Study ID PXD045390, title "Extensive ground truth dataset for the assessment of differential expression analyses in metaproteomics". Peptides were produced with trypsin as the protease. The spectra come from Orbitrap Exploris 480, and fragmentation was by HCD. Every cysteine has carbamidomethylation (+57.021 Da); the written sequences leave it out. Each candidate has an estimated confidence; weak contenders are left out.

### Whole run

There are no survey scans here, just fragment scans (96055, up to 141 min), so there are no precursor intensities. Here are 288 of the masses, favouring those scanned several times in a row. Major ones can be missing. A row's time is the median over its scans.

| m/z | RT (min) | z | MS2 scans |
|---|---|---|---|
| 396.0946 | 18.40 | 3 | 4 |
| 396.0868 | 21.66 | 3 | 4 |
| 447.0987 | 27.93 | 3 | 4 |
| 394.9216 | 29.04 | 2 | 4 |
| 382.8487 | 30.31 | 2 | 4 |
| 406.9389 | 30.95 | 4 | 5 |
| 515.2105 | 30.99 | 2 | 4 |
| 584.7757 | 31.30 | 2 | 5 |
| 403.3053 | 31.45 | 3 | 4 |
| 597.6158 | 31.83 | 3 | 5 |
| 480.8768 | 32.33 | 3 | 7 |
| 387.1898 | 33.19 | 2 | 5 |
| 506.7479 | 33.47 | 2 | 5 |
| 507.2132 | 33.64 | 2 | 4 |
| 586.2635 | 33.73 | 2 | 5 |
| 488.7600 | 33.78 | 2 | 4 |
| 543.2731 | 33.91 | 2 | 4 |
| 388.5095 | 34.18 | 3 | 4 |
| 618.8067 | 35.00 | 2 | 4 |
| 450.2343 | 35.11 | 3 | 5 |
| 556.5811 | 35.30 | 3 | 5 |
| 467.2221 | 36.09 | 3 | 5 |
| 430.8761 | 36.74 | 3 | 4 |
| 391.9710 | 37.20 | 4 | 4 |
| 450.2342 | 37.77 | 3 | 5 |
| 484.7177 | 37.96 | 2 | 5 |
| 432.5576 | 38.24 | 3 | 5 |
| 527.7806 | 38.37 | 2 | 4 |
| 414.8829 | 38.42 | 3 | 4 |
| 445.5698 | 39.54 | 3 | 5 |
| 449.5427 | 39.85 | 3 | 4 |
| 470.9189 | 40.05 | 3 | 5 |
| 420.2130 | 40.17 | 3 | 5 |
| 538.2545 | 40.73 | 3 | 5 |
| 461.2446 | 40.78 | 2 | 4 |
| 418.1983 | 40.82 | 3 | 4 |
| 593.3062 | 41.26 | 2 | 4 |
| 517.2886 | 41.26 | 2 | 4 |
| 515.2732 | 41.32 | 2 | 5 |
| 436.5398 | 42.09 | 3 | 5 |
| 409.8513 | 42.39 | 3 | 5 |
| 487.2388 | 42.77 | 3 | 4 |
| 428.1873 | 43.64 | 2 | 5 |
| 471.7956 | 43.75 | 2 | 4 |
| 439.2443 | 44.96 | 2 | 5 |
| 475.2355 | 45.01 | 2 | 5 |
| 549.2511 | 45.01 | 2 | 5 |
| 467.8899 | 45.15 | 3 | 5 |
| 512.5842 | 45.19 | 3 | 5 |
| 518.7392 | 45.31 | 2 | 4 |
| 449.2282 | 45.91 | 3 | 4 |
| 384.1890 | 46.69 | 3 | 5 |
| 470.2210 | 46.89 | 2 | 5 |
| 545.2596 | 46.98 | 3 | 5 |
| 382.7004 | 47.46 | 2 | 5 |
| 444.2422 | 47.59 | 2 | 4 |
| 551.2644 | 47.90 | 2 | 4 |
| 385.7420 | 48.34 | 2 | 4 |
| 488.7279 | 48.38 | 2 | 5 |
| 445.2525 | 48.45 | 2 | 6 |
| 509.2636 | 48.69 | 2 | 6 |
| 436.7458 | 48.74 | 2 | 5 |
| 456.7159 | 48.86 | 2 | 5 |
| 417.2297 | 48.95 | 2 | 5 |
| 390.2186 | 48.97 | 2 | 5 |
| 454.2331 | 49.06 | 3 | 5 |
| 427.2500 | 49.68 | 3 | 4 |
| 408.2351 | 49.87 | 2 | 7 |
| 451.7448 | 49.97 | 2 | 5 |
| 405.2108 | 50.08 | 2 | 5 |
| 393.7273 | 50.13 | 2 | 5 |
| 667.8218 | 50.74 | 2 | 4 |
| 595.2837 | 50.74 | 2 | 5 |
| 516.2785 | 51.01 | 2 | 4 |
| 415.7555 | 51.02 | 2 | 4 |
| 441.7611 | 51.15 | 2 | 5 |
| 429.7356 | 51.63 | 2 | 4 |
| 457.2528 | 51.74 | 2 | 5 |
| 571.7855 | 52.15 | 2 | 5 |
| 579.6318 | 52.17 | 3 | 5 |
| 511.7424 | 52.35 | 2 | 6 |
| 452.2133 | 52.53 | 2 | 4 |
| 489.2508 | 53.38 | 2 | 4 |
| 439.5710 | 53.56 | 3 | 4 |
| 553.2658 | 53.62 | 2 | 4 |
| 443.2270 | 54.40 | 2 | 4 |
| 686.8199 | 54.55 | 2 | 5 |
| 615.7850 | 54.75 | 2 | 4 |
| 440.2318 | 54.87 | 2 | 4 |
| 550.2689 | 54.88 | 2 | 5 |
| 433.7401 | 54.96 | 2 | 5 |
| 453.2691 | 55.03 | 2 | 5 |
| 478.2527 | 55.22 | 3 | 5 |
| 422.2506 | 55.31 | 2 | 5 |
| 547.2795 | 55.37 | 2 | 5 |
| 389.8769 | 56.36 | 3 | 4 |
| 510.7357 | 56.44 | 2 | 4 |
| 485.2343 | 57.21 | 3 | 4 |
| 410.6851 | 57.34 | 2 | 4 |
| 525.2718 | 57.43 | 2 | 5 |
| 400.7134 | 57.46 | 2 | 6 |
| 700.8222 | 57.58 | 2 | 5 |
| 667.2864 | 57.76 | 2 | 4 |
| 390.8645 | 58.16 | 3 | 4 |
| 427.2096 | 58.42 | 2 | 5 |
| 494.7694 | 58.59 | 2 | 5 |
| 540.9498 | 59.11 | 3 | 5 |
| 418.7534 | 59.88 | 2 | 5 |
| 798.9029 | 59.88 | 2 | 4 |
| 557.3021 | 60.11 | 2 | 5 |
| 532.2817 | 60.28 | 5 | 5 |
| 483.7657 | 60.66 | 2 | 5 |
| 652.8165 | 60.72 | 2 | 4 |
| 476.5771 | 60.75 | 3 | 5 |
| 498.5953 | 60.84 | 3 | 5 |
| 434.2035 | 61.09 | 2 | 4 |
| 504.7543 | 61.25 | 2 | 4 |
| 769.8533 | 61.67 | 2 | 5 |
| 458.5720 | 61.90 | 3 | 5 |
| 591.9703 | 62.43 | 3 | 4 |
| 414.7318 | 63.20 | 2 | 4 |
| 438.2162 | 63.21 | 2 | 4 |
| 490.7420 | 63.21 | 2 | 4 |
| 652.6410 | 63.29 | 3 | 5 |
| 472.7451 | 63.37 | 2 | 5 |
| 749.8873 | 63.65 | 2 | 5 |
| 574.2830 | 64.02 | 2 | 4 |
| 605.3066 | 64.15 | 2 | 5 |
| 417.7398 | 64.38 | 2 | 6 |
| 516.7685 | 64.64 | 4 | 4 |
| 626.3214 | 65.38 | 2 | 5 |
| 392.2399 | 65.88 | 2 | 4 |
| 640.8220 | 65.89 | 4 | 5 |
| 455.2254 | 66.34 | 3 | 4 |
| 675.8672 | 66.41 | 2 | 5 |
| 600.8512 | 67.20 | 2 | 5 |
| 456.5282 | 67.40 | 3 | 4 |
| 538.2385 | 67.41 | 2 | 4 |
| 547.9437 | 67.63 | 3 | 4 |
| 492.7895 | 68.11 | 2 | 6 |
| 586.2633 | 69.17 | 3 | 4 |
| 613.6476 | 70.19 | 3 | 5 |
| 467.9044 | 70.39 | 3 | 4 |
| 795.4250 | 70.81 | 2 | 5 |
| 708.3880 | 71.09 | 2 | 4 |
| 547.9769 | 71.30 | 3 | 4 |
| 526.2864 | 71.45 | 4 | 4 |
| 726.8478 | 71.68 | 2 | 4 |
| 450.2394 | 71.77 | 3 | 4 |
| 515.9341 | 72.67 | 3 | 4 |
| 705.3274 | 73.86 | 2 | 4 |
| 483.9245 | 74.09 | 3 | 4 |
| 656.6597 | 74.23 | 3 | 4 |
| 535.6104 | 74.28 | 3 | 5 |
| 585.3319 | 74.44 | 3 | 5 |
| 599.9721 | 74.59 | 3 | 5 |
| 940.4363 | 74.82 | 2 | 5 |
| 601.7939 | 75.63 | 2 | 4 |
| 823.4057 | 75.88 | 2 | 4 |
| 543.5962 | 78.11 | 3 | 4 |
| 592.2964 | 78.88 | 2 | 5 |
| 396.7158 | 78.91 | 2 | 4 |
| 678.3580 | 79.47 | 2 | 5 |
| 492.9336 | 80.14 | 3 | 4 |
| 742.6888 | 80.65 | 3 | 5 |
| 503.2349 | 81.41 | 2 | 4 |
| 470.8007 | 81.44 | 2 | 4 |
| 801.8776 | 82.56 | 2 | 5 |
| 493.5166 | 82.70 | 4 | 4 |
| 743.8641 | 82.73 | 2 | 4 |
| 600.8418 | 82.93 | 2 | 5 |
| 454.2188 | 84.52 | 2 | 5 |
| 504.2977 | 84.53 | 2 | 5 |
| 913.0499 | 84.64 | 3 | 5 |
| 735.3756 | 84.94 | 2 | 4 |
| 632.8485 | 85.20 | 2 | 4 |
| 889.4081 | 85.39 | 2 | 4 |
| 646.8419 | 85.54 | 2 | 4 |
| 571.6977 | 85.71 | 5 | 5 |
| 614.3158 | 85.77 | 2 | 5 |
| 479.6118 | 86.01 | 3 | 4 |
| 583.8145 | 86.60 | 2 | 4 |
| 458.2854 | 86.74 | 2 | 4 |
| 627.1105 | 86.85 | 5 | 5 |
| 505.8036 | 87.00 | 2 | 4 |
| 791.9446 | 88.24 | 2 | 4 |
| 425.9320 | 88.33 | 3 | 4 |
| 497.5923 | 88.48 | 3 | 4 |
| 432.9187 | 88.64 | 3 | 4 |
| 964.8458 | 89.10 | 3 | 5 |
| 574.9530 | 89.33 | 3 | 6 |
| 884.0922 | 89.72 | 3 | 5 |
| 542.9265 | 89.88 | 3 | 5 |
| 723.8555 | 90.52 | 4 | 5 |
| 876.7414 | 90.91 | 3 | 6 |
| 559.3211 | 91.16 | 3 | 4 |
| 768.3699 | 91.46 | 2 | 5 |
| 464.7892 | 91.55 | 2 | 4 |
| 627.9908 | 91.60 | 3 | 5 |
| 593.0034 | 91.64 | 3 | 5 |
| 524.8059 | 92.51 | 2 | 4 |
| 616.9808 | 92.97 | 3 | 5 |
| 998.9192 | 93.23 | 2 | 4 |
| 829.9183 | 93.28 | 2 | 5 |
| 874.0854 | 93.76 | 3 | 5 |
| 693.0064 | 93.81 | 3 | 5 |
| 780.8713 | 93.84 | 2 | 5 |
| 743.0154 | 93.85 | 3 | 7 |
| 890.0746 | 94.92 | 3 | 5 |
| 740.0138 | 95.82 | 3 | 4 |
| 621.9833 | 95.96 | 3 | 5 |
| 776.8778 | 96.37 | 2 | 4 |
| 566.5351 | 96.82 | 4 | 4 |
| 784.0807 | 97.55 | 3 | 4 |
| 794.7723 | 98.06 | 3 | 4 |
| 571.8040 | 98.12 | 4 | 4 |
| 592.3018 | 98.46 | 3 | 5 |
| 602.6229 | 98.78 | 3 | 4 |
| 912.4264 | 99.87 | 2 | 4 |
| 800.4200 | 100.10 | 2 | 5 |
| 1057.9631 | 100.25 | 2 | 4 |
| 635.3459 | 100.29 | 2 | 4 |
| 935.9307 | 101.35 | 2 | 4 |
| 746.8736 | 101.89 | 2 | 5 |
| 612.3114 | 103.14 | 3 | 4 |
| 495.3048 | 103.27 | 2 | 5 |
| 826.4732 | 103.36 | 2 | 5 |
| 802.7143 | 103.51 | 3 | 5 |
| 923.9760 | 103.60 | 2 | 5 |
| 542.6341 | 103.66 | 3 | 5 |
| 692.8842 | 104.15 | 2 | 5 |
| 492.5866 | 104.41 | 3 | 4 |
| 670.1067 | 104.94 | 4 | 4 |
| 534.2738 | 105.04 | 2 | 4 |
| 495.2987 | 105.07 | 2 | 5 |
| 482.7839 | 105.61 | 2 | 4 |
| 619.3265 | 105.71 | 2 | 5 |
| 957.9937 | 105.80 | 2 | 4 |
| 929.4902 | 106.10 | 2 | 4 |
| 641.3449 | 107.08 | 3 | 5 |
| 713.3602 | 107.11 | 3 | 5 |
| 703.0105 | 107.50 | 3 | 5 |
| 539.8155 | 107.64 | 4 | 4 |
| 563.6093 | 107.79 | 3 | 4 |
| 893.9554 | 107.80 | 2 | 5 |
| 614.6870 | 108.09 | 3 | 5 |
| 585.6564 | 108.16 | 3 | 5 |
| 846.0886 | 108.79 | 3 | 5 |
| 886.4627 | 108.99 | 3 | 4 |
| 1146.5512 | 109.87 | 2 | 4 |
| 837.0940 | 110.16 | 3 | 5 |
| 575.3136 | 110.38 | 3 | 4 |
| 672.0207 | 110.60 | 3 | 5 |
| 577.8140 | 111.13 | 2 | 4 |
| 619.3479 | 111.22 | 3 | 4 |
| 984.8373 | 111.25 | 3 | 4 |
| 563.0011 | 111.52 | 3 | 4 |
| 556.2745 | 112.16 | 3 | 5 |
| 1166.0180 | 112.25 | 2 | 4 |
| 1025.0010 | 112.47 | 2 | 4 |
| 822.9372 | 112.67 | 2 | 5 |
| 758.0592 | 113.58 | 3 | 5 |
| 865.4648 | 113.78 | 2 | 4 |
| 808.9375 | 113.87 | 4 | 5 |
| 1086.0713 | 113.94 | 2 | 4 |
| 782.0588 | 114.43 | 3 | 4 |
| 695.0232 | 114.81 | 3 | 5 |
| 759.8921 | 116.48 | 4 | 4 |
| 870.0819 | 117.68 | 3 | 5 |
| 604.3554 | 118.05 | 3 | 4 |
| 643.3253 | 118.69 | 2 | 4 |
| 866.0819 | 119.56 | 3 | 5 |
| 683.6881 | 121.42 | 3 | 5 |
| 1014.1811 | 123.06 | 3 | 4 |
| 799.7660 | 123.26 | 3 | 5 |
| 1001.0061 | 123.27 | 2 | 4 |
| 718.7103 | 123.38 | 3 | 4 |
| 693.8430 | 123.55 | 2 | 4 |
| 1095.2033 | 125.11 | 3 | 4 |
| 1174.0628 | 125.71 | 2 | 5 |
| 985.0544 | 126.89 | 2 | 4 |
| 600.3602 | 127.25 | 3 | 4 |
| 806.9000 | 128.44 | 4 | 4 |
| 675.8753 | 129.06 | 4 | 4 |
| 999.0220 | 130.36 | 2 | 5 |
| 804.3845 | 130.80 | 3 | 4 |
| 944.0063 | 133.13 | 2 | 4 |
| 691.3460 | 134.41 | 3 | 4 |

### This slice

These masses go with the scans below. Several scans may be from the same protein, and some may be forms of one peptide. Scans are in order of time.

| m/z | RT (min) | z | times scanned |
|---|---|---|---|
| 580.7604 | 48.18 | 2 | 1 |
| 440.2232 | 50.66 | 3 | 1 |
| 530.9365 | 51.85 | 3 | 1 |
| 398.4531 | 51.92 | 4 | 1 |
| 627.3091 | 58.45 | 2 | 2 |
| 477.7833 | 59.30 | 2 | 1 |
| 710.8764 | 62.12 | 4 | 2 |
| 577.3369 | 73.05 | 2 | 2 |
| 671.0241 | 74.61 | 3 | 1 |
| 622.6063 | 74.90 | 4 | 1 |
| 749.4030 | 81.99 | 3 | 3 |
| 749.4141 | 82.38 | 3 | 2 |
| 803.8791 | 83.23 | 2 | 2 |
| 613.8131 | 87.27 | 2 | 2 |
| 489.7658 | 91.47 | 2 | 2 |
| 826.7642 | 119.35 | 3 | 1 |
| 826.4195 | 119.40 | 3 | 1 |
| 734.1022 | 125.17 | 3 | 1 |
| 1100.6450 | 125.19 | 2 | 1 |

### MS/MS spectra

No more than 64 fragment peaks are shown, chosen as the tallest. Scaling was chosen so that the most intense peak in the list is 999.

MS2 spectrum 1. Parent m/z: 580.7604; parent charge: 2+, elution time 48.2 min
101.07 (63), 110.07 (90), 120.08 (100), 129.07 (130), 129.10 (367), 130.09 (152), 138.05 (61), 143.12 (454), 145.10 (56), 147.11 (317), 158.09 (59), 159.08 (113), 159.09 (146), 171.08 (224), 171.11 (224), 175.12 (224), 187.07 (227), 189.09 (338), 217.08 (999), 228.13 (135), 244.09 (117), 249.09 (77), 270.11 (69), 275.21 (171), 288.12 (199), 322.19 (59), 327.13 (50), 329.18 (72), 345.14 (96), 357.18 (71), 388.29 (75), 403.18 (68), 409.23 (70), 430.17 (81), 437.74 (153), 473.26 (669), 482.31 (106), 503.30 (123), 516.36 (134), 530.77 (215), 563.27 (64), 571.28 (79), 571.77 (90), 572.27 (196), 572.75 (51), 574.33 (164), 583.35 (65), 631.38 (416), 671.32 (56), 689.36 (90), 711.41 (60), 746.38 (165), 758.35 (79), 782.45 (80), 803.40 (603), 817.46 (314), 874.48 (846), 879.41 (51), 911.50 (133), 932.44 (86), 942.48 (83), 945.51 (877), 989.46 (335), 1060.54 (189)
Annotation: 175.12 [y1], 758.35 [y6], 403.18 [b3], 158.09 [y1-NH3], 120.08 [immonium F]
Peptide matches:
#1 RMDEYGFSR (90%)
From: RepB replication protein (repBp10, Q1M8C3, Rhizobium johnstonii)
Likely also present: TDAGWDQLKK (2+), giving 147.11 [y1], 217.08 [b2], 275.21 [y2], 288.12 [b3], 345.14 [b4], 388.29 [y3], 631.38 [y5], 817.46 [y6], 874.48 [y7], 945.51 [y8], 1060.54 [y9]

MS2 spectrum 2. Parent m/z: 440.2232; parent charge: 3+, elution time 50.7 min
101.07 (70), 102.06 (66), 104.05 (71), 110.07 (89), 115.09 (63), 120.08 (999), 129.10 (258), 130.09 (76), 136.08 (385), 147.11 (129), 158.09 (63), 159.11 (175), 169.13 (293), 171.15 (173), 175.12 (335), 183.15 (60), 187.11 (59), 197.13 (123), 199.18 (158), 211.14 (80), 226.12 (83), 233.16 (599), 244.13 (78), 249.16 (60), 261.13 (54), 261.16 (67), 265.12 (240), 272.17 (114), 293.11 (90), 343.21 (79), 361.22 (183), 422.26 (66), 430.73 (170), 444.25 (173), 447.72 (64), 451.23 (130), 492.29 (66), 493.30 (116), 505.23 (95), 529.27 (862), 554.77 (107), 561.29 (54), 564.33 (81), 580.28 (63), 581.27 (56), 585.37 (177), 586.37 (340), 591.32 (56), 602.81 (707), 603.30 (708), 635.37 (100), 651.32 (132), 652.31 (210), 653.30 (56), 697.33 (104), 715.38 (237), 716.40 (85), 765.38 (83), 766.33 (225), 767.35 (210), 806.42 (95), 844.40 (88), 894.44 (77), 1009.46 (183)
Annotation: 175.12 [y1], 451.23 [y3], 226.12 [y3++], 580.28 [y4], 651.32 [y5], 766.33 [y6], 894.44 [y7], 447.72 [y7++], 1009.46 [y8], 505.23 [y8++], 554.77 [y9++], 603.30 [y10++], 211.14 [b2], 158.09 [y1-NH3], 183.15 [a2], 102.06 [immonium E], 120.08 [immonium F]
Peptide matches:
#1 IPVDKDAEFER (90%)
From: RepB replication protein (repBp10, Q1M8C3, Rhizobium johnstonii)

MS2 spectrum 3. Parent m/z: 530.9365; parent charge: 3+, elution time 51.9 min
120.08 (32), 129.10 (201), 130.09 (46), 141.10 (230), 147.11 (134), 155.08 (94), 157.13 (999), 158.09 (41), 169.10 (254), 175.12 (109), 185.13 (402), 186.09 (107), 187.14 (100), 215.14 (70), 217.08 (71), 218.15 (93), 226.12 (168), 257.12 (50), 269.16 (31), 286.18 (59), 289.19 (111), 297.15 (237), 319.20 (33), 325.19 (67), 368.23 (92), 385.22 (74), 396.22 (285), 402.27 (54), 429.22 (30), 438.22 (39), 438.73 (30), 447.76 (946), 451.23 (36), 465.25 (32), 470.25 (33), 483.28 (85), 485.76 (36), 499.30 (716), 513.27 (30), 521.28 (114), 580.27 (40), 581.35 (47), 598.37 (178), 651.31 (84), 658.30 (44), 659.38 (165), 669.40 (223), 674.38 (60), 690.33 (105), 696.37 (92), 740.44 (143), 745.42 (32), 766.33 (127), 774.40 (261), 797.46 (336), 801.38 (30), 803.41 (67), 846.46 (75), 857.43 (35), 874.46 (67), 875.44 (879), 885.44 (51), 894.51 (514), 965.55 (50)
Annotation: 175.12 [y1], 451.23 [y3], 226.12 [y3++], 580.27 [y4], 651.31 [y5], 766.33 [y6], 385.22 [b3], 696.37 [b6], 470.25 [b8++], 158.09 [y1-NH3], 465.25 [b4-NH3], 120.08 [immonium F]
Peptide matches:
#1 DRIPVDKDAEFER selected as M+1 (90%)
From: RepB replication protein (repBp10, Q1M8C3, Rhizobium johnstonii)

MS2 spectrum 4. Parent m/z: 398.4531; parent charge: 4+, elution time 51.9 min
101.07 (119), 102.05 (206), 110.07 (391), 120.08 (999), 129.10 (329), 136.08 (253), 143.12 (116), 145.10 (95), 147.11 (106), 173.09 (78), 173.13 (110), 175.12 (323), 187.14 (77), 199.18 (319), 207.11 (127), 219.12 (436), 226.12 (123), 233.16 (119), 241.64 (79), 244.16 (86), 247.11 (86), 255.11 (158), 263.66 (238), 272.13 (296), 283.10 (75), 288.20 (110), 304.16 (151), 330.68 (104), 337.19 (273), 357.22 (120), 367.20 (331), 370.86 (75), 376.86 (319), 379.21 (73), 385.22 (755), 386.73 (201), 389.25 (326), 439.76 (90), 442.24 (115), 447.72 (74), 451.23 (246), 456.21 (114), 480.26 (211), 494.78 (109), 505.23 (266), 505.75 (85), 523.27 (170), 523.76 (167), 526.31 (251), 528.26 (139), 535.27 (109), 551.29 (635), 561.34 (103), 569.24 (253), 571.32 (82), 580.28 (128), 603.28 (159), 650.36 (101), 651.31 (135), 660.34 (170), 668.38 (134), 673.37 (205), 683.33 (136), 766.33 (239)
Annotation: 175.12 [y1], 304.16 [y2], 451.23 [y3], 226.12 [y3++], 580.28 [y4], 651.31 [y5], 766.33 [y6], 447.72 [y7++], 505.23 [y8++], 272.13 [b2], 385.22 [b3], 241.64 [b4++], 255.11 [b2-NH3], 357.22 [a3], 102.05 [immonium E], 120.08 [immonium F]
Peptide matches:
#1 DRIPVDKDAEFER selected as M+1 (99%)
From: RepB replication protein (repBp10, Q1M8C3, Rhizobium johnstonii)

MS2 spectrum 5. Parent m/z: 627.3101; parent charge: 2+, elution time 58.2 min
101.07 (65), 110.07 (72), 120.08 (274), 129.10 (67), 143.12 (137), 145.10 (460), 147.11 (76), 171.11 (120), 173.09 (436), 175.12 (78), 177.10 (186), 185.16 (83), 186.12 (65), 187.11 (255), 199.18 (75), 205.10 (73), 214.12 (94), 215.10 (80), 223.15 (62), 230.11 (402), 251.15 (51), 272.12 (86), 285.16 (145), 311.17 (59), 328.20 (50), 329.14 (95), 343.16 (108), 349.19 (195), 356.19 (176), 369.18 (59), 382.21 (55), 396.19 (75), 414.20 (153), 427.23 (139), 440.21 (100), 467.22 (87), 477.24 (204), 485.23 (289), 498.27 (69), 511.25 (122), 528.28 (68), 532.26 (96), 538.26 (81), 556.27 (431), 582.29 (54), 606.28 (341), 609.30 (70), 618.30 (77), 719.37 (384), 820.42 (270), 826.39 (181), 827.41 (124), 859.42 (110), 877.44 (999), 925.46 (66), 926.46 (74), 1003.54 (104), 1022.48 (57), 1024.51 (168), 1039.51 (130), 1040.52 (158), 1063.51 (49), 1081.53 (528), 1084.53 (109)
Annotation: 175.12 [y1], 477.24 [y4], 606.28 [y5], 719.37 [y6], 820.42 [y7], 877.44 [y8], 1024.51 [y9], 1081.53 [y10], 173.09 [b2], 230.11 [b3], 859.42 [y8-H2O], 1063.51 [y10-H2O], 532.26 [y10-H2O++], 145.10 [a2], 618.30 [p-H2O++], 177.10 [int GF-CO], 205.10 [int GF], 120.08 [immonium F]
Peptide matches:
#1 TAGFGTLETNSR (99%)
From: RepB replication protein (repBp10, Q1M8C3, Rhizobium johnstonii)

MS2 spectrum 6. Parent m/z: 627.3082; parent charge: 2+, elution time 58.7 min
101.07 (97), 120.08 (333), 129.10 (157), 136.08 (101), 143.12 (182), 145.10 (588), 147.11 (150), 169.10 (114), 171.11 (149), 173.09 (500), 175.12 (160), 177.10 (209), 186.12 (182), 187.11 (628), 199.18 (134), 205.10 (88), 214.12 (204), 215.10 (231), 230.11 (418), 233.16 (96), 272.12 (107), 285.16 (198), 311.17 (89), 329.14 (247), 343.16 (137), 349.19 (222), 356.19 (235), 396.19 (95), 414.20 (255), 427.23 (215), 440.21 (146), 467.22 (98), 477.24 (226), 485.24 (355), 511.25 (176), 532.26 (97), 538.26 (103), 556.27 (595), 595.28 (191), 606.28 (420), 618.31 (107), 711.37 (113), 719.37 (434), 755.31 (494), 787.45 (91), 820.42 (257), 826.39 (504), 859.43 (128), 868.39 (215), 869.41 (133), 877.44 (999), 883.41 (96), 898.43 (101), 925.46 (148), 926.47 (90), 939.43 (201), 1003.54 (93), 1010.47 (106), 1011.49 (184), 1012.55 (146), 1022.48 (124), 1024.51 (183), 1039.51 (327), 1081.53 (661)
Same precursor as scan 5 and at about the same time. Recurring here: that scan's y1, y4, y5, y6, y7, y8, y9 and y10.
Annotation: 175.12 [y1], 477.24 [y4], 606.28 [y5], 719.37 [y6], 820.42 [y7], 877.44 [y8], 1024.51 [y9], 1081.53 [y10], 173.09 [b2], 230.11 [b3], 859.43 [y8-H2O], 532.26 [y10-H2O++], 145.10 [a2], 618.31 [p-H2O++], 120.08 [immonium F]
Peptide matches:
#1 TAGFGTLETNSR (99%)
From: RepB replication protein (repBp10, Q1M8C3, Rhizobium johnstonii)

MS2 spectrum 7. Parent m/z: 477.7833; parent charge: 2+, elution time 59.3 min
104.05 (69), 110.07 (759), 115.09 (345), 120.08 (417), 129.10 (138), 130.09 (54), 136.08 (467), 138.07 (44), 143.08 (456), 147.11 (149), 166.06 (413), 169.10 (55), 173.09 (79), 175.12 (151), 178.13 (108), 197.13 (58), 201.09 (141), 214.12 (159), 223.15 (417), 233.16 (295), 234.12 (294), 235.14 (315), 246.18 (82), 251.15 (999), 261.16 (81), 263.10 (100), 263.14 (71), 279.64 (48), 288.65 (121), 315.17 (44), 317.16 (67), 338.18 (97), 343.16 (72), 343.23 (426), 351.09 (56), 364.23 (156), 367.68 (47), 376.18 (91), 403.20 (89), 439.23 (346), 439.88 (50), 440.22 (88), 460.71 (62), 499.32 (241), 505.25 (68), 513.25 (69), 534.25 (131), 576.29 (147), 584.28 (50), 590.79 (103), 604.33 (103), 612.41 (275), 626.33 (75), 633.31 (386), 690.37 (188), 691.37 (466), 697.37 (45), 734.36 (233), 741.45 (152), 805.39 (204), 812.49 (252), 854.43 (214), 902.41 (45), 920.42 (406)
Annotation: 147.11 [y1], 246.18 [y2], 343.23 [y3], 499.32 [y5], 612.41 [y6], 741.45 [y7], 812.49 [y8], 143.08 [b2], 214.12 [b3], 343.16 [b4], 129.10 [y1-H2O], 130.09 [y1-NH3], 115.09 [a2], 315.17 [a4]
Peptide matches:
#1 AAAEIGVPVK (99%)
From: RepB replication protein (repBp10, Q1M8C3, Rhizobium johnstonii)
Likely also present: LHLFDATGHTYR (3+), giving 175.12 [y1], 251.15 [b2], 338.18 [y2], 364.23 [b3], 439.23 [y3], 576.29 [y4], 626.33 [b5], 633.31 [y5], 697.37 [b6], 734.36 [y6], 805.39 [y7], 920.42 [y8]

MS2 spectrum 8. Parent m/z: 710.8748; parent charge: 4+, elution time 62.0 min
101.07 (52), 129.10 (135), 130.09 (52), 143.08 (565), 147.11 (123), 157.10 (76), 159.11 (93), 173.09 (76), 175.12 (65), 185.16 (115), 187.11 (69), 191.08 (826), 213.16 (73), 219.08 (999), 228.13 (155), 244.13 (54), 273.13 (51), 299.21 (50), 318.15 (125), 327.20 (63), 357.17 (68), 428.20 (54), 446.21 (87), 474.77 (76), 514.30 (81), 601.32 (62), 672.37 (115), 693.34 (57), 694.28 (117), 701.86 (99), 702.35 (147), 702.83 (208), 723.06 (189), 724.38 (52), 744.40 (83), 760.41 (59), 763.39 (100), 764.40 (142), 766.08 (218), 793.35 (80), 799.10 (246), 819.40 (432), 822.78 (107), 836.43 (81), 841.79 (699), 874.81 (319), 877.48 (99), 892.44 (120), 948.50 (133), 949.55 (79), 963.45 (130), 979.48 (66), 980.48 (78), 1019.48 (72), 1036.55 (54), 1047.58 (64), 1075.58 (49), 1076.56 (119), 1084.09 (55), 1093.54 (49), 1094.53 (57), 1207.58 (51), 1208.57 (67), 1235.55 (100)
Annotation: 147.11 [y1], 159.11 [y3++], 474.77 [y9++], 744.40 [y14++], 1084.09 [y20++], 723.06 [y20+++], 766.08 [y21+++], 799.10 [y22+++], 822.78 [y23+++], 841.79 [y24+++], 874.81 [y25+++], 219.08 [b2], 318.15 [b3], 446.21 [b5], 129.10 [y1-H2O], 130.09 [y1-NH3], 299.21 [y3-H2O], 1075.58 [y20-NH3++], 428.20 [b5-H2O], 191.08 [a2], 157.10 [int VG], 187.11 [int SV], 228.13 [int VQ], 101.07 [immonium Q]
Peptide matches:
#1 SMVGAVEPTRPEVPSVQQPHRPSGAVK (90%)
From: RepB replication protein (repBp10, Q1M8C3, Rhizobium johnstonii)
Likely also present: VLNNSGYASPELR (2+), giving 175.12 [y1], 213.16 [b2], 327.20 [b3], 514.30 [y4], 672.37 [y6], 819.40 [b8], 979.48 [y9]

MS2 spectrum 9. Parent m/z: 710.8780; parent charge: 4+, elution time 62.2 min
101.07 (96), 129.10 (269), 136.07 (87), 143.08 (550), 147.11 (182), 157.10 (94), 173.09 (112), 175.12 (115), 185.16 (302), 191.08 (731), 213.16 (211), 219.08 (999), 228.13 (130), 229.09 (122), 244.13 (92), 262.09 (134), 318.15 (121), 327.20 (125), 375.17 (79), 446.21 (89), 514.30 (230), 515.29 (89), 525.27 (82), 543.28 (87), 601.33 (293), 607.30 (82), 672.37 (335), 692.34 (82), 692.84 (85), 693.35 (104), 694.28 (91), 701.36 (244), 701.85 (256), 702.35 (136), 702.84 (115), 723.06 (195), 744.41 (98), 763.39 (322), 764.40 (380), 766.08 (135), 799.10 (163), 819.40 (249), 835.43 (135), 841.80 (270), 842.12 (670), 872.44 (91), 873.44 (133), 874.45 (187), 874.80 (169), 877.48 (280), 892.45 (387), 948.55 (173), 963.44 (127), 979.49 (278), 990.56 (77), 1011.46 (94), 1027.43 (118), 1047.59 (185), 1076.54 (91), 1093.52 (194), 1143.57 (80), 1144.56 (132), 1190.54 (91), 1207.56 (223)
Same precursor as scan 8 and at about the same time. The peaks in common include scan 8's b5, y1, y14++, y20+++, y21+++, y22+++, y24+++ and y25+++.
Annotation: 147.11 [y1], 948.55 [y9], 744.41 [y14++], 723.06 [y20+++], 766.08 [y21+++], 799.10 [y22+++], 841.80 [y24+++], 874.80 [y25+++], 219.08 [b2], 318.15 [b3], 375.17 [b4], 446.21 [b5], 129.10 [y1-H2O], 874.45 [b17-NH3++], 191.08 [a2], 228.13 [int VGA], 101.07 [immonium Q]
Peptide matches:
#1 SMVGAVEPTRPEVPSVQQPHRPSGAVK (90%)
From: RepB replication protein (repBp10, Q1M8C3, Rhizobium johnstonii)
Likely also present: VLNNSGYASPELR (2+), giving 175.12 [y1], 213.16 [b2], 327.20 [b3], 514.30 [y4], 601.33 [y5], 672.37 [y6], 819.40 [b8], 835.43 [y7], 892.45 [y8], 979.49 [y9], 1093.52 [y10], 1207.56 [y11]

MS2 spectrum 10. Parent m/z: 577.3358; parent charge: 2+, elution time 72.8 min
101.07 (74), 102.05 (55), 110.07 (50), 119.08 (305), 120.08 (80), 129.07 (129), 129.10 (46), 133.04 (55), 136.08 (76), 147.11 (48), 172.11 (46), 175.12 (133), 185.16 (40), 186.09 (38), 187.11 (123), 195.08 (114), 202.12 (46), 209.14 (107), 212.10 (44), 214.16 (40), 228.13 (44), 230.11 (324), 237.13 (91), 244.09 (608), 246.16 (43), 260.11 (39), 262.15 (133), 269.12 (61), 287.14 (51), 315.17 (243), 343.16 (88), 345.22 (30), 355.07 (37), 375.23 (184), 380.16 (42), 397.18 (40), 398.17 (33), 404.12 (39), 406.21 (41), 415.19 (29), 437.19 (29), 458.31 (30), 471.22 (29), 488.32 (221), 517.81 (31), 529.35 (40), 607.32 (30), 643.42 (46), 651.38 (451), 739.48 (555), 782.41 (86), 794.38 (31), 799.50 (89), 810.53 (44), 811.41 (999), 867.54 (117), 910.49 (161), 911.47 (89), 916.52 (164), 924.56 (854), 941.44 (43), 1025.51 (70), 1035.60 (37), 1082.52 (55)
Annotation: 175.12 [y1], 246.16 [y2], 345.22 [y3], 458.31 [y4], 529.35 [y5], 739.48 [y7], 867.54 [y9], 924.56 [y10], 230.11 [b2], 287.14 [b3], 415.19 [b5], 1035.60 [y11-NH3], 212.10 [b2-H2O], 269.12 [b3-H2O], 397.18 [b5-H2O], 398.17 [b5-NH3], 607.32 [b7-H2O], 202.12 [a2], 186.09 [int GGA], 101.07 [immonium Q]
Peptide matches:
#1 TQGGAPLALVAR (99%)
From: RepB replication protein (repBp10, Q1M8C3, Rhizobium johnstonii)
Likely also present: AGDVCYILSR (2+), giving 129.07 [b2], 244.09 [b3], 262.15 [y2], 343.16 [b4], 375.23 [y3], 488.32 [y4], 651.38 [y5], 811.41 [y6], 910.49 [y7], 1025.51 [y8], 1082.52 [y9]

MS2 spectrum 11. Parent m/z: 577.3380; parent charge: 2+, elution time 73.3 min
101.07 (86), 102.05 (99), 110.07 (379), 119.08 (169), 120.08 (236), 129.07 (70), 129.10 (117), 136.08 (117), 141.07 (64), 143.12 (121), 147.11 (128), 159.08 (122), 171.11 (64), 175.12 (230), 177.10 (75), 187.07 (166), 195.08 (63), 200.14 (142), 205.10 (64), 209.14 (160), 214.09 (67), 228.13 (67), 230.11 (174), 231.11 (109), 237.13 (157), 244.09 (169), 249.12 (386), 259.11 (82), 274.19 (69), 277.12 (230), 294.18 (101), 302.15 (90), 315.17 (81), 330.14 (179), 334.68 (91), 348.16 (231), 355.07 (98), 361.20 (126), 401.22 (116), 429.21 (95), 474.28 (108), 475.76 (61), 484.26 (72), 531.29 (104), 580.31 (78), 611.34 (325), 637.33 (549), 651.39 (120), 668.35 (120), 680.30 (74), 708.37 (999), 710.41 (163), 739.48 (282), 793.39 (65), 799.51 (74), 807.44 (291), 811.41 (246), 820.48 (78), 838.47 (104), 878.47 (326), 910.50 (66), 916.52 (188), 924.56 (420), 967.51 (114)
The same precursor as scan 10 and at about the same time. Recurring here: scan 10's b2, y1, y7 and y10.
Annotation: 175.12 [y1], 739.48 [y7], 924.56 [y10], 230.11 [b2], 101.07 [immonium Q]
Peptide matches:
#1 TQGGAPLALVAR (90%)
From: RepB replication protein (repBp10, Q1M8C3, Rhizobium johnstonii)
Likely also present: EFAVAGGASAFK (2+), giving 147.11 [y1], 277.12 [b2], 294.18 [y2], 348.16 [b3], 580.31 [y6], 637.33 [y7], 708.37 [y8], 807.44 [y9], 878.47 [y10]

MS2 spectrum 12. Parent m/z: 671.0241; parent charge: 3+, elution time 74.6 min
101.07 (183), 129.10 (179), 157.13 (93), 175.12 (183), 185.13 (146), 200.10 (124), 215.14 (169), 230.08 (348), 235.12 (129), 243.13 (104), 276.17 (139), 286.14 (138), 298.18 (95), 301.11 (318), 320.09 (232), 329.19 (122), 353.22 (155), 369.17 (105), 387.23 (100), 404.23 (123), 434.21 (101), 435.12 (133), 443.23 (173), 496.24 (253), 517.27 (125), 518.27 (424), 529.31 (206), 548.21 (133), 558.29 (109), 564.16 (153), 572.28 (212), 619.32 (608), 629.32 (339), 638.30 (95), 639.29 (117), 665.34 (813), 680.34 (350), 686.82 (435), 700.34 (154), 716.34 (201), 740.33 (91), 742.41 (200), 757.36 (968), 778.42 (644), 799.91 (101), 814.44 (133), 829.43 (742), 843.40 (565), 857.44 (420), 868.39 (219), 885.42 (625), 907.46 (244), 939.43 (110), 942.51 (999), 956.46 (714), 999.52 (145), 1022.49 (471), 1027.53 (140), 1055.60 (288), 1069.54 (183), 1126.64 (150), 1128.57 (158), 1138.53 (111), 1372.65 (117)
Annotation: 175.12 [y1], 329.19 [y3], 443.23 [y4], 572.28 [y5], 700.34 [y6], 757.36 [y7], 885.42 [y8], 956.46 [y9], 1069.54 [y10], 716.34 [b6], 829.43 [b7], 942.51 [b8], 1055.60 [b9], 1126.64 [b10], 740.33 [y7-NH3], 868.39 [y8-NH3], 434.21 [y8-H2O++], 939.43 [y9-NH3], 157.13 [int LA-CO], 185.13 [int LA], 200.10 [int AQ], 215.14 [int LT], 243.13 [int EL], 301.11 [int ENG], 101.07 [immonium Q]
Peptide matches:
#1 KLTDEELILAQGQENGPR (90%)
From: RepB replication protein (repBp10, Q1M8C3, Rhizobium johnstonii)
Likely also present: DGM(ox)DELFNQTR (2+), giving 276.17 [y2], 320.09 [b3], 404.23 [y3], 435.12 [b4], 518.27 [y4], 564.16 [b5], 665.34 [y5], 778.42 [y6], 907.46 [y7], 1022.49 [y8]

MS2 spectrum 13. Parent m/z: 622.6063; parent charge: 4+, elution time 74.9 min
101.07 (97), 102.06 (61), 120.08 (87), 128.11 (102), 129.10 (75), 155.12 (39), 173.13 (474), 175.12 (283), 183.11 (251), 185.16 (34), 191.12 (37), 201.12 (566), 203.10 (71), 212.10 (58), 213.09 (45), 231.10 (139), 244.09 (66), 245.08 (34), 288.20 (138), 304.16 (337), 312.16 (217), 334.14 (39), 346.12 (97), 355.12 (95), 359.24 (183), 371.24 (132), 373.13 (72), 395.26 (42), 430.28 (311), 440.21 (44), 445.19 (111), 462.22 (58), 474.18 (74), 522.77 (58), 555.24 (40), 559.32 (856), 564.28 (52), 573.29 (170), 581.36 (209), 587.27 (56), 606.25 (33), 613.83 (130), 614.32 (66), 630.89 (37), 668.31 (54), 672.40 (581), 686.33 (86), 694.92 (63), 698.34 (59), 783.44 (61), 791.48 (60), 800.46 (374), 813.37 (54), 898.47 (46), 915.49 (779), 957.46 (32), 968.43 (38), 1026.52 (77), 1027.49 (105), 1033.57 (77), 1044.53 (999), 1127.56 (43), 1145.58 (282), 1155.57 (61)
Annotation: 175.12 [y1], 371.24 [y3], 581.36 [y10++], 630.89 [y11++], 694.92 [y12++], 614.32 [b11++], 101.07 [immonium Q], 102.06 [immonium E]
Peptide matches:
#1 LKQSIQESGQQVPILVRPDPVR (60%)
From: RepB replication protein (repBp10, Q1M8C3, Rhizobium johnstonii), if the peptide is right
Likely also present: VTEDQIEAAIR (2+), giving 201.12 [b2], 288.20 [y2], 359.24 [y3], 430.28 [y4], 445.19 [b4], 559.32 [y5], 672.40 [y6], 686.33 [b6], 800.46 [y7], 915.49 [y8], 957.46 [b9], 1044.53 [y9], 1145.58 [y10]

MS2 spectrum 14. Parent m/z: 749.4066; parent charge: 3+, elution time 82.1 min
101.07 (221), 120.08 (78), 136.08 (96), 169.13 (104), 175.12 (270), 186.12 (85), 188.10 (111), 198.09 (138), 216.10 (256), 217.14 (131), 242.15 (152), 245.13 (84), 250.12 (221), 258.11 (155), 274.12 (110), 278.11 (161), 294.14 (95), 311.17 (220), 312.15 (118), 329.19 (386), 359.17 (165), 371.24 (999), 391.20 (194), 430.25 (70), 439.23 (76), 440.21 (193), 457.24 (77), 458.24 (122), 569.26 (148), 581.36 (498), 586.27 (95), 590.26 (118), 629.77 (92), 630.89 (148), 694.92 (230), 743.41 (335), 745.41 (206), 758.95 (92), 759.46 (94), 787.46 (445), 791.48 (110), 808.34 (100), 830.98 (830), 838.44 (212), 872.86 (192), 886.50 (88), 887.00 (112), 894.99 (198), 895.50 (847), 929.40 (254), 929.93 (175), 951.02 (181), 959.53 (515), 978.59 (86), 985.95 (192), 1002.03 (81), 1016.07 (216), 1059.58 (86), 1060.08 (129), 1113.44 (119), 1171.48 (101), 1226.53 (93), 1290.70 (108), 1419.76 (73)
Annotation: 175.12 [y1], 371.24 [y3], 186.12 [y3++], 581.36 [y10++], 630.89 [y11++], 694.92 [y12++], 758.95 [y13++], 787.46 [y14++], 830.98 [y15++], 895.50 [y16++], 959.53 [y17++], 1016.07 [y18++], 1059.58 [y19++], 216.10 [b2], 329.19 [b3], 457.24 [b4], 886.50 [y16-H2O++], 951.02 [y17-NH3++], 198.09 [b2-H2O], 311.17 [b3-H2O], 312.15 [b3-NH3], 439.23 [b4-H2O], 440.21 [b4-NH3], 569.26 [b5-NH3], 101.07 [a1], 188.10 [a2], 743.41 [p-H2O+++], 242.15 [int IQ], 258.11 [int QE], 759.46 [y13++ iso1], 887.00 [y16-H2O++ iso1], 1060.08 [y19++ iso1]
Peptide matches:
#1 QSIQESGQQVPILVRPDPVR (90%)
From: RepB replication protein (repBp10, Q1M8C3, Rhizobium johnstonii)

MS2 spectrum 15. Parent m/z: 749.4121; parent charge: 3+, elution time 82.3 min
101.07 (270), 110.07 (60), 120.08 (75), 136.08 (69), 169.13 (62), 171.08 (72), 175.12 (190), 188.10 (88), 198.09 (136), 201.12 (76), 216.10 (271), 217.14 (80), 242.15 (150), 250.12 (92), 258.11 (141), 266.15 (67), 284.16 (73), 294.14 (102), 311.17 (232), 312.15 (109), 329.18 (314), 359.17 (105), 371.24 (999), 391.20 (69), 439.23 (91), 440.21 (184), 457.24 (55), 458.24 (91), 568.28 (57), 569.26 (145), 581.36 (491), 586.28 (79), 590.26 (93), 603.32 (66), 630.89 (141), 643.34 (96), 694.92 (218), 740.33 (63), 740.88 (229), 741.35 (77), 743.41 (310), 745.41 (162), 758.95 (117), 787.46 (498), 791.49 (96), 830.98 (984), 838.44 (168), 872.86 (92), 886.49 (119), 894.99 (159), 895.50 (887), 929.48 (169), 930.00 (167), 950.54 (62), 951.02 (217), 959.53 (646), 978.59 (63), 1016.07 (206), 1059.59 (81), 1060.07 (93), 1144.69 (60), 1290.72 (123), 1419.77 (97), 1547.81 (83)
The same precursor as scan 14 and at about the same time. Shared peaks include that scan's y12++, y13++, y14++, y15++, y16++, y17++, y18++ and y19++.
Annotation: 175.12 [y1], 371.24 [y3], 581.36 [y10++], 630.89 [y11++], 694.92 [y12++], 758.95 [y13++], 787.46 [y14++], 830.98 [y15++], 895.50 [y16++], 959.53 [y17++], 1016.07 [y18++], 1059.59 [y19++], 216.10 [b2], 329.18 [b3], 457.24 [b4], 586.28 [b5], 1144.69 [y10-NH3], 886.49 [y16-H2O++], 951.02 [y17-NH3++], 198.09 [b2-H2O], 311.17 [b3-H2O], 312.15 [b3-NH3], 439.23 [b4-H2O], 440.21 [b4-NH3], 568.28 [b5-H2O], 569.26 [b5-NH3], 101.07 [a1], 188.10 [a2], 743.41 [p-H2O+++], 201.12 [int SI], 242.15 [int IQ], 258.11 [int QE]
Peptide matches:
#1 QSIQESGQQVPILVRPDPVR (99%)
From: RepB replication protein (repBp10, Q1M8C3, Rhizobium johnstonii)

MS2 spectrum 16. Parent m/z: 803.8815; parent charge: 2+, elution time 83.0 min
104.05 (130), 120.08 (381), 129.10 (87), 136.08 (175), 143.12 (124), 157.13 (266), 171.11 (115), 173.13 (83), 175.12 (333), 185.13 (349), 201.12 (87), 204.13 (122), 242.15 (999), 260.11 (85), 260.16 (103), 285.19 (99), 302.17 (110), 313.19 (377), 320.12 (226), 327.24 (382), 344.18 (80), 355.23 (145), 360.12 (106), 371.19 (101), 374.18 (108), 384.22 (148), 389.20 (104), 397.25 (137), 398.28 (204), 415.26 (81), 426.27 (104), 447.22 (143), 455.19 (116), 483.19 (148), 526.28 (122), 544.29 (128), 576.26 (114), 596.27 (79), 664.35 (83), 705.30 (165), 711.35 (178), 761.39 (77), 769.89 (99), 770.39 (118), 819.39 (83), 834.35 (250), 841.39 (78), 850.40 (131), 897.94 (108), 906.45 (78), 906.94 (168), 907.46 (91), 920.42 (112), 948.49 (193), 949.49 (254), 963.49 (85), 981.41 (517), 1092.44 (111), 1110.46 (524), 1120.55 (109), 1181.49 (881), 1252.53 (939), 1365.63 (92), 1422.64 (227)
Annotation: 204.13 [y2], 447.22 [y4], 576.26 [y5], 705.30 [y6], 834.35 [y7], 981.41 [y8], 1110.46 [y9], 1181.49 [y10], 1252.53 [y11], 1422.64 [y13], 185.13 [b2], 242.15 [b3], 355.23 [b4], 426.27 [b5], 129.10 [y1-H2O], 1092.44 [y9-H2O], 157.13 [a2], 327.24 [a4], 398.28 [a5], 143.12 [int GL-CO], 171.11 [int GL], 313.19 [int AGLA], 120.08 [immonium F]
Peptide matches:
#1 LAGLAAEFEEENEGK (99%)
From: RepB replication protein (repBp10, Q1M8C3, Rhizobium johnstonii)

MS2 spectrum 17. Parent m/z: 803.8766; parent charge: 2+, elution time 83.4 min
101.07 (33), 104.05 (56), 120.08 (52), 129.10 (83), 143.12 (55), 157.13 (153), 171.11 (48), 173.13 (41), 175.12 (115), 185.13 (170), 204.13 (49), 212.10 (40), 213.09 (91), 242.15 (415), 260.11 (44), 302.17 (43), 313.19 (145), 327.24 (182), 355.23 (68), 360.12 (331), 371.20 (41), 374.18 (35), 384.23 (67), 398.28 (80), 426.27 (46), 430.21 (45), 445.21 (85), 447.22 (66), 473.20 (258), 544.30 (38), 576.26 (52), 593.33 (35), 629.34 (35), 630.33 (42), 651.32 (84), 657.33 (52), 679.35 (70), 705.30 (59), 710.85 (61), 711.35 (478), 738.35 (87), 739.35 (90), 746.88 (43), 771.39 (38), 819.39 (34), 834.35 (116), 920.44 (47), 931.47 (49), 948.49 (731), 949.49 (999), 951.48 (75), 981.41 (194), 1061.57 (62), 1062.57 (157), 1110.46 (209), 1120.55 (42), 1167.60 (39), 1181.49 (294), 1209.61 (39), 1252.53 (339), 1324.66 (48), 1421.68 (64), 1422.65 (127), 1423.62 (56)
Same precursor as scan 16 and at about the same time. Recurring here: that scan's y5, y6, y7, y8, y9, y10, y11 and y13.
Annotation: 204.13 [y2], 447.22 [y4], 576.26 [y5], 705.30 [y6], 834.35 [y7], 981.41 [y8], 1110.46 [y9], 1181.49 [y10], 1252.53 [y11], 1422.65 [y13], 185.13 [b2], 242.15 [b3], 355.23 [b4], 426.27 [b5], 129.10 [y1-H2O], 157.13 [a2], 327.24 [a4], 398.28 [a5], 313.19 [int AGLA], 120.08 [immonium F]
Peptide matches:
#1 LAGLAAEFEEENEGK (90%)
From: RepB replication protein (repBp10, Q1M8C3, Rhizobium johnstonii)
Likely also present: LAPDM(ox)LPLSGQYQR (2+), giving 175.12 [y1], 651.32 [y5], 657.33 [b6], 738.35 [y6], 948.49 [y8], 1061.57 [y9]

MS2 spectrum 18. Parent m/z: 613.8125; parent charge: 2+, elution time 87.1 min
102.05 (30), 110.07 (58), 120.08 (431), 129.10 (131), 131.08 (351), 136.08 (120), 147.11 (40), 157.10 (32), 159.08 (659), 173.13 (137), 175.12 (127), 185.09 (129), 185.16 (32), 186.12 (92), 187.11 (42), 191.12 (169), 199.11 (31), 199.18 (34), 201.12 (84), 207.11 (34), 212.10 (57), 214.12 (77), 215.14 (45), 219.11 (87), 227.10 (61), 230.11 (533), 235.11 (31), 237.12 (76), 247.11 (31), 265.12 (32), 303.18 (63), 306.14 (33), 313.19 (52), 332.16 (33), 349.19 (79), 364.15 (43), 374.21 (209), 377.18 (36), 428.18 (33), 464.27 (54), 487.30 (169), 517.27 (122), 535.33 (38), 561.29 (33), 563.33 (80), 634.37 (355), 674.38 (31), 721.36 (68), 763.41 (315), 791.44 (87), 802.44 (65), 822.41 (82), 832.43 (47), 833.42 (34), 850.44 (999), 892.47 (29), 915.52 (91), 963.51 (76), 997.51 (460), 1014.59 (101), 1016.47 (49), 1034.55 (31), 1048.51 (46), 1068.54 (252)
Annotation: 175.12 [y1], 303.18 [y2], 374.21 [y3], 487.30 [y4], 634.37 [y5], 763.41 [y6], 850.44 [y7], 997.51 [y8], 1068.54 [y9], 159.08 [b2], 230.11 [b3], 377.18 [b4], 832.43 [y7-H2O], 833.42 [y7-NH3], 561.29 [y10-H2O++], 212.10 [b3-H2O], 131.08 [a2], 349.19 [a4], 191.12 [int AF-CO], 207.11 [int FS-CO], 219.11 [int AF], 235.11 [int FS], 306.14 [int AFS], 364.15 [int FSE], 102.05 [immonium E], 120.08 [immonium F]
Peptide matches:
#1 SAAFSEFLAQR (99%)
From: RepB replication protein (repBp10, Q1M8C3, Rhizobium johnstonii)
Likely also present: NVVLQLTGVER (2+), giving 214.12 [b2], 313.19 [b3], 674.38 [y6], 802.44 [y7], 915.52 [y8], 1014.59 [y9]

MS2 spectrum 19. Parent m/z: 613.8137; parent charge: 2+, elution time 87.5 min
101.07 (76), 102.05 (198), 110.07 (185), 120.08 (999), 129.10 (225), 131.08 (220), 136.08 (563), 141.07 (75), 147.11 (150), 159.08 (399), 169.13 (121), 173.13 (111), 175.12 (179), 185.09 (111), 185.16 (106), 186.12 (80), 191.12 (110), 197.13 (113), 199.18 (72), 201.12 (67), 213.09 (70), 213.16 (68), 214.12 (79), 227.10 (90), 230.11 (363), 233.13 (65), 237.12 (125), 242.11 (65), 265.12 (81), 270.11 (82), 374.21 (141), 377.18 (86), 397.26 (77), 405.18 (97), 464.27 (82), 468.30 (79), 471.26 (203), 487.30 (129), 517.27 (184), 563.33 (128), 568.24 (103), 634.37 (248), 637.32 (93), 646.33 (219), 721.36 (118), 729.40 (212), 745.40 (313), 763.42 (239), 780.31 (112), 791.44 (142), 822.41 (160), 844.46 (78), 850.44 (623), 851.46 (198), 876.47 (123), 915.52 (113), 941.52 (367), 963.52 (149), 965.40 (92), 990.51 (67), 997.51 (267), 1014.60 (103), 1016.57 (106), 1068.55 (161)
The same precursor as scan 18 and at about the same time. Recurring here: that scan's y1, y3, y4, y5, y6, y7, y8 and y9.
Annotation: 175.12 [y1], 374.21 [y3], 487.30 [y4], 634.37 [y5], 763.42 [y6], 850.44 [y7], 997.51 [y8], 1068.55 [y9], 159.08 [b2], 230.11 [b3], 377.18 [b4], 745.40 [y6-H2O], 141.07 [b2-H2O], 131.08 [a2], 101.07 [immonium Q], 102.05 [immonium E], 120.08 [immonium F]
Peptide matches:
#1 SAAFSEFLAQR (99%)
From: RepB replication protein (repBp10, Q1M8C3, Rhizobium johnstonii)
Likely also present: YPGSYPDANFNFAHLK (3+), giving 147.11 [y1], 397.26 [y3], 405.18 [b4], 568.24 [b5], 729.40 [y6], 876.47 [y7], 965.40 [b9], 990.51 [y8]

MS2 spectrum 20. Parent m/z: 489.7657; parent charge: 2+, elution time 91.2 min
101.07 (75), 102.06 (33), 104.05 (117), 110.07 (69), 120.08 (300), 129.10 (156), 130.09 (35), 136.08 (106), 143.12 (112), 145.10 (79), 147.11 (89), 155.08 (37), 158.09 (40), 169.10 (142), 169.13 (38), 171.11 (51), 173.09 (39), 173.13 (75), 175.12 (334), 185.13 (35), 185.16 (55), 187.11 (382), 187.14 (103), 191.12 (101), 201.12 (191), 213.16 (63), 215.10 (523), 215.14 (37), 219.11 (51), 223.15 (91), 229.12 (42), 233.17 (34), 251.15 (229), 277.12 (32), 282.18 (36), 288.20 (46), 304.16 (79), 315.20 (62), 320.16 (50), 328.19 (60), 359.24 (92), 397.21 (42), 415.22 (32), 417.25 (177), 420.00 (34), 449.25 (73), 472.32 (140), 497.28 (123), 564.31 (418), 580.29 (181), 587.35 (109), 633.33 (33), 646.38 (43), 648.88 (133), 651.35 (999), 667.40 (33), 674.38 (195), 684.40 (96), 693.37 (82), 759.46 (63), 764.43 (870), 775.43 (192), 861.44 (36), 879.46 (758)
Annotation: 175.12 [y1], 304.16 [y2], 417.25 [y3], 564.31 [y4], 651.35 [y5], 764.43 [y6], 879.46 [y7], 215.10 [b2], 328.19 [b3], 415.22 [b4], 158.09 [y1-NH3], 633.33 [y5-H2O], 861.44 [y7-H2O], 397.21 [b4-H2O], 187.11 [a2], 173.13 [int LS-CO], 201.12 [int LS], 229.12 [int DL], 102.06 [immonium E], 120.08 [immonium F]
Peptide matches:
#1 VDLSFIER (99%)
From: RepB replication protein (repBp10, Q1M8C3, Rhizobium johnstonii)
Likely also present: HLPTMLTSDLALR (3+), giving 251.15 [b2], 288.20 [y2], 359.24 [y3], 449.25 [b4], 472.32 [y4], 580.29 [b5], 587.35 [y5], 674.38 [y6], 693.37 [b6], 775.43 [y7]

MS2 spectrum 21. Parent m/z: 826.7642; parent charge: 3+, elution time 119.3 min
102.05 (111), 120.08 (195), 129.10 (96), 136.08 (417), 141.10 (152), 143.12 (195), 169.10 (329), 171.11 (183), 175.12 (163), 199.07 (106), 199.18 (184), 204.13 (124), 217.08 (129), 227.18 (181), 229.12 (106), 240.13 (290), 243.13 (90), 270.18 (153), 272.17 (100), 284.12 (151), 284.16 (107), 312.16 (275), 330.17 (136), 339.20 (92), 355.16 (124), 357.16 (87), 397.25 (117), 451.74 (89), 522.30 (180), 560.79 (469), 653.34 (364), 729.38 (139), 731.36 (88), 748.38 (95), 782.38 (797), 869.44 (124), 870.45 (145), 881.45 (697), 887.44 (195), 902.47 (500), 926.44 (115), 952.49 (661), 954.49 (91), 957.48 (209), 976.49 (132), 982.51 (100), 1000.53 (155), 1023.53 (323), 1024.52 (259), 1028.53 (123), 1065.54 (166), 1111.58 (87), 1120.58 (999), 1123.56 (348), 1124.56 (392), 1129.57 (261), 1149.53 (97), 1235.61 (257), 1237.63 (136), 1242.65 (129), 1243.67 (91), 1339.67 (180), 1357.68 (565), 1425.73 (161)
Annotation: 175.12 [y1], 522.30 [y4], 653.34 [y5], 782.38 [y6], 881.45 [y7], 952.49 [y8], 1023.53 [y9], 1120.58 [y10], 560.79 [y10++], 1235.61 [y11], 217.08 [b2], 330.17 [b3], 887.44 [b9], 1000.53 [b10], 1129.57 [b11], 1242.65 [b12], 1357.68 [b13], 1065.54 [y20-H2O++], 199.07 [b2-H2O], 312.16 [b3-H2O], 869.44 [b9-H2O], 982.51 [b10-H2O], 1339.67 [b13-H2O], 102.05 [a1], 141.10 [int PA-CO], 143.12 [int AV-CO], 169.10 [int PA], 171.11 [int AV], 229.12 [int ID], 240.13 [int PAA], 243.13 [int LE], 284.12 [int DPA], 339.20 [int PAAV], 120.08 [immonium F]
Peptide matches:
#1 ESLASGDKVLEIDPAAVEMSFIR selected as M+1 (99%)
From: RepB replication protein (repBp10, Q1M8C3, Rhizobium johnstonii)

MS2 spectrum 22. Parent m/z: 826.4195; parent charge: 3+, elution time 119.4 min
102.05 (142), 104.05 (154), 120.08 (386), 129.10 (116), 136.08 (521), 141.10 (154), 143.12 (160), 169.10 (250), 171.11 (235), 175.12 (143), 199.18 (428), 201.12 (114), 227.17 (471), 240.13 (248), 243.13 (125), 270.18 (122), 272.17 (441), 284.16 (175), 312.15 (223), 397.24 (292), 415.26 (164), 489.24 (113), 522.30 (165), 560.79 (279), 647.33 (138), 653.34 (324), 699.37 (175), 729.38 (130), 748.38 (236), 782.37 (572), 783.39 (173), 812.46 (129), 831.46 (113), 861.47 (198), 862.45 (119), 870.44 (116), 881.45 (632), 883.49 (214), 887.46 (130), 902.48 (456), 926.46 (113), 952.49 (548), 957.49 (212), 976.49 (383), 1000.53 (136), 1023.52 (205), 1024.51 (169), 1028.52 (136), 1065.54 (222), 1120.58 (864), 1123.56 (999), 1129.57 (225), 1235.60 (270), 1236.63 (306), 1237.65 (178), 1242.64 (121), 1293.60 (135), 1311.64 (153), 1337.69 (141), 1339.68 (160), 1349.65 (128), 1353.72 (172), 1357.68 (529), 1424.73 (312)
Annotation: 175.12 [y1], 522.30 [y4], 653.34 [y5], 782.37 [y6], 881.45 [y7], 952.49 [y8], 1023.52 [y9], 1120.58 [y10], 560.79 [y10++], 1235.60 [y11], 887.46 [b9], 1000.53 [b10], 1129.57 [b11], 1242.64 [b12], 1357.68 [b13], 1065.54 [y20-H2O++], 312.15 [b3-H2O], 1339.68 [b13-H2O], 102.05 [a1], 141.10 [int PA-CO], 143.12 [int AV-CO], 169.10 [int PA], 171.11 [int AV], 201.12 [int SL], 240.13 [int PAA], 243.13 [int LE], 104.05 [immonium M], 120.08 [immonium F]
Peptide matches:
#1 ESLASGDKVLEIDPAAVEMSFIR (90%)
From: RepB replication protein (repBp10, Q1M8C3, Rhizobium johnstonii)

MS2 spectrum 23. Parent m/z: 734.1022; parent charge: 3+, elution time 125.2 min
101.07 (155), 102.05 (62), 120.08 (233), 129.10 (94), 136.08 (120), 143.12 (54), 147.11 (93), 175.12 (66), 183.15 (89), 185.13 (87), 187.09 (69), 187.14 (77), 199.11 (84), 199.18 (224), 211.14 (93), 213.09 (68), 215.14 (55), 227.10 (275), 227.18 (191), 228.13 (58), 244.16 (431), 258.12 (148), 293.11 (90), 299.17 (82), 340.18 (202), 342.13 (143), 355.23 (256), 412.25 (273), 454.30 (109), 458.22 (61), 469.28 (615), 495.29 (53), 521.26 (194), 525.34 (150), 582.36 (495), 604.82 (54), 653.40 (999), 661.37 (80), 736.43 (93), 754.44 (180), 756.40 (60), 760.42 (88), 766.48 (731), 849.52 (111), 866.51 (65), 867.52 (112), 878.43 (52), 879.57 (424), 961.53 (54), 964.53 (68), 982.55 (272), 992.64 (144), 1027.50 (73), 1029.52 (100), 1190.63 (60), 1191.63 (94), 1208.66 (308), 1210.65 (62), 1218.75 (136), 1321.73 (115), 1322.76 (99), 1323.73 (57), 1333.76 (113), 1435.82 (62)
Annotation: 147.11 [y1], 244.16 [y2], 412.25 [y4], 469.28 [y5], 582.36 [y6], 766.48 [y8], 879.57 [y9], 992.64 [y10], 1218.75 [y12], 1333.76 [y13], 227.18 [b2], 355.23 [b3], 454.30 [b4], 525.34 [b5], 653.40 [b6], 754.44 [b7], 867.52 [b8], 982.55 [b9], 1208.66 [b11], 1321.73 [b12], 129.10 [y1-H2O], 736.43 [b7-H2O], 849.52 [b8-H2O], 964.53 [b9-H2O], 1190.63 [b11-H2O], 1191.63 [b11-NH3], 199.18 [a2], 185.13 [int LA], 187.14 [int TI-CO], 199.11 [int PE-CO], 213.09 [int DP], 215.14 [int TI], 227.10 [int PE], 228.13 [int QV], 299.17 [int QVA], 340.18 [int PEI], 342.13 [int DPE], 458.22 [int QTID], 101.07 [immonium Q], 102.05 [immonium E]
Peptide matches:
#1 LLQVAQTIDPEIILAIGPAPK (50%)
#2 LLQVAQTIDPELILAIGPAPK (50%)
Mass alone cannot separate the I and L versions.
From: RepB replication protein (repBp10, Q1M8C3, Rhizobium johnstonii)

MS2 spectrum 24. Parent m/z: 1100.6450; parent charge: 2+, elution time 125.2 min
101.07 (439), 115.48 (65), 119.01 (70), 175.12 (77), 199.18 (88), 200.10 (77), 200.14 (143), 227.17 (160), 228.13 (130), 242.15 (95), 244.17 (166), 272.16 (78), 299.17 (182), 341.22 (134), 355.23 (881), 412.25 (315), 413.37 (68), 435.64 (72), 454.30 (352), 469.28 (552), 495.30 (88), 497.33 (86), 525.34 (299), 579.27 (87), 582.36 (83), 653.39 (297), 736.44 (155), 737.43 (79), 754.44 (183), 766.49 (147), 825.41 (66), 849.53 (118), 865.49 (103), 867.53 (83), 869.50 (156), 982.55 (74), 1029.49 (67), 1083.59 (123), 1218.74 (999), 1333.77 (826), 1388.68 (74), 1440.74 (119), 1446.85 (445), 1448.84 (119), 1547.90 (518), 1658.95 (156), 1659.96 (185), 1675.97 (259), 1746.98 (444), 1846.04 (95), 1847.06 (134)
Annotation: 244.17 [y2], 412.25 [y4], 469.28 [y5], 582.36 [y6], 766.49 [y8], 1218.74 [y12], 1333.77 [y13], 1446.85 [y14], 1675.97 [y16], 1746.98 [y17], 1846.04 [y18], 227.17 [b2], 355.23 [b3], 454.30 [b4], 525.34 [b5], 653.39 [b6], 754.44 [b7], 867.53 [b8], 982.55 [b9], 1547.90 [b14], 1658.95 [y16-NH3], 865.49 [y17-NH3++], 736.44 [b7-H2O], 849.53 [b8-H2O], 199.18 [a2], 200.10 [int AQ], 200.14 [int QV-CO], 228.13 [int QV], 242.15 [int LQ], 299.17 [int QVA], 341.22 [int LQV], 101.07 [immonium Q], 1659.96 [y16-NH3 iso1], 1847.06 [y18 iso1]
Peptide matches:
#1 LLQVAQTIDPEIILAIGPAPK (50%)
#2 LLQVAQTIDPELILAIGPAPK (50%)
Mass alone cannot separate the I and L versions.
From: RepB replication protein (repBp10, Q1M8C3, Rhizobium johnstonii)

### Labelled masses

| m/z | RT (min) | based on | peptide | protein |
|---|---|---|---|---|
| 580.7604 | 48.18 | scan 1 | RMDEYGFSR | repBp10 |
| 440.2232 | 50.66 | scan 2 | IPVDKDAEFER | repBp10 |
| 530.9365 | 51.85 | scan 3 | DRIPVDKDAEFER selected as M+1 | repBp10 |
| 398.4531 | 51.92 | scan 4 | DRIPVDKDAEFER selected as M+1 | repBp10 |
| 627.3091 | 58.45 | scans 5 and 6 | TAGFGTLETNSR | repBp10 |
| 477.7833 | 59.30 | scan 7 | AAAEIGVPVK | repBp10 |
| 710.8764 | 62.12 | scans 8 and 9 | SMVGAVEPTRPEVPSVQQPHRPSGAVK | repBp10 |
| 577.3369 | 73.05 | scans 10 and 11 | TQGGAPLALVAR | repBp10 |
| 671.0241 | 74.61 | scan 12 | KLTDEELILAQGQENGPR | repBp10 |
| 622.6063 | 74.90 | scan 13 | LKQSIQESGQQVPILVRPDPVR (uncertain) | repBp10, if the peptide is right |
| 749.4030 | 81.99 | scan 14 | QSIQESGQQVPILVRPDPVR | repBp10 |
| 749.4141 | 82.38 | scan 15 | QSIQESGQQVPILVRPDPVR | repBp10 |
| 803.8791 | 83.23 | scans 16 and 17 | LAGLAAEFEEENEGK | repBp10 |
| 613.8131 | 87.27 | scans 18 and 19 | SAAFSEFLAQR | repBp10 |
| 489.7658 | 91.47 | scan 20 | VDLSFIER | repBp10 |
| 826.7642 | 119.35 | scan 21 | ESLASGDKVLEIDPAAVEMSFIR selected as M+1 | repBp10 |
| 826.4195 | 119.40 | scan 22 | ESLASGDKVLEIDPAAVEMSFIR | repBp10 |
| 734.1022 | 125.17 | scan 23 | LLQVAQTIDPEIILAIGPAPK (I or L uncertain) | repBp10 |
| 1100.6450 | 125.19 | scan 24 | LLQVAQTIDPEIILAIGPAPK (I or L uncertain) | repBp10 |

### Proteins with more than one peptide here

- Scans 1, 2, 3, 4, 5, 6, 7, 8, 9, 10, 11, 12, 14, 15, 16, 17, 18, 19, 20, 21, 22, 23 and 24: 14 peptides of RepB replication protein (repBp10, Q1M8C3, Rhizobium johnstonii). These scans cover residues 11-37, 58-93, 96-115, 130-139, 144-169, 175-183, 200-220, 248-259, 282-293 and 304-329 of its 329 residues. Scan 13 may belong here too.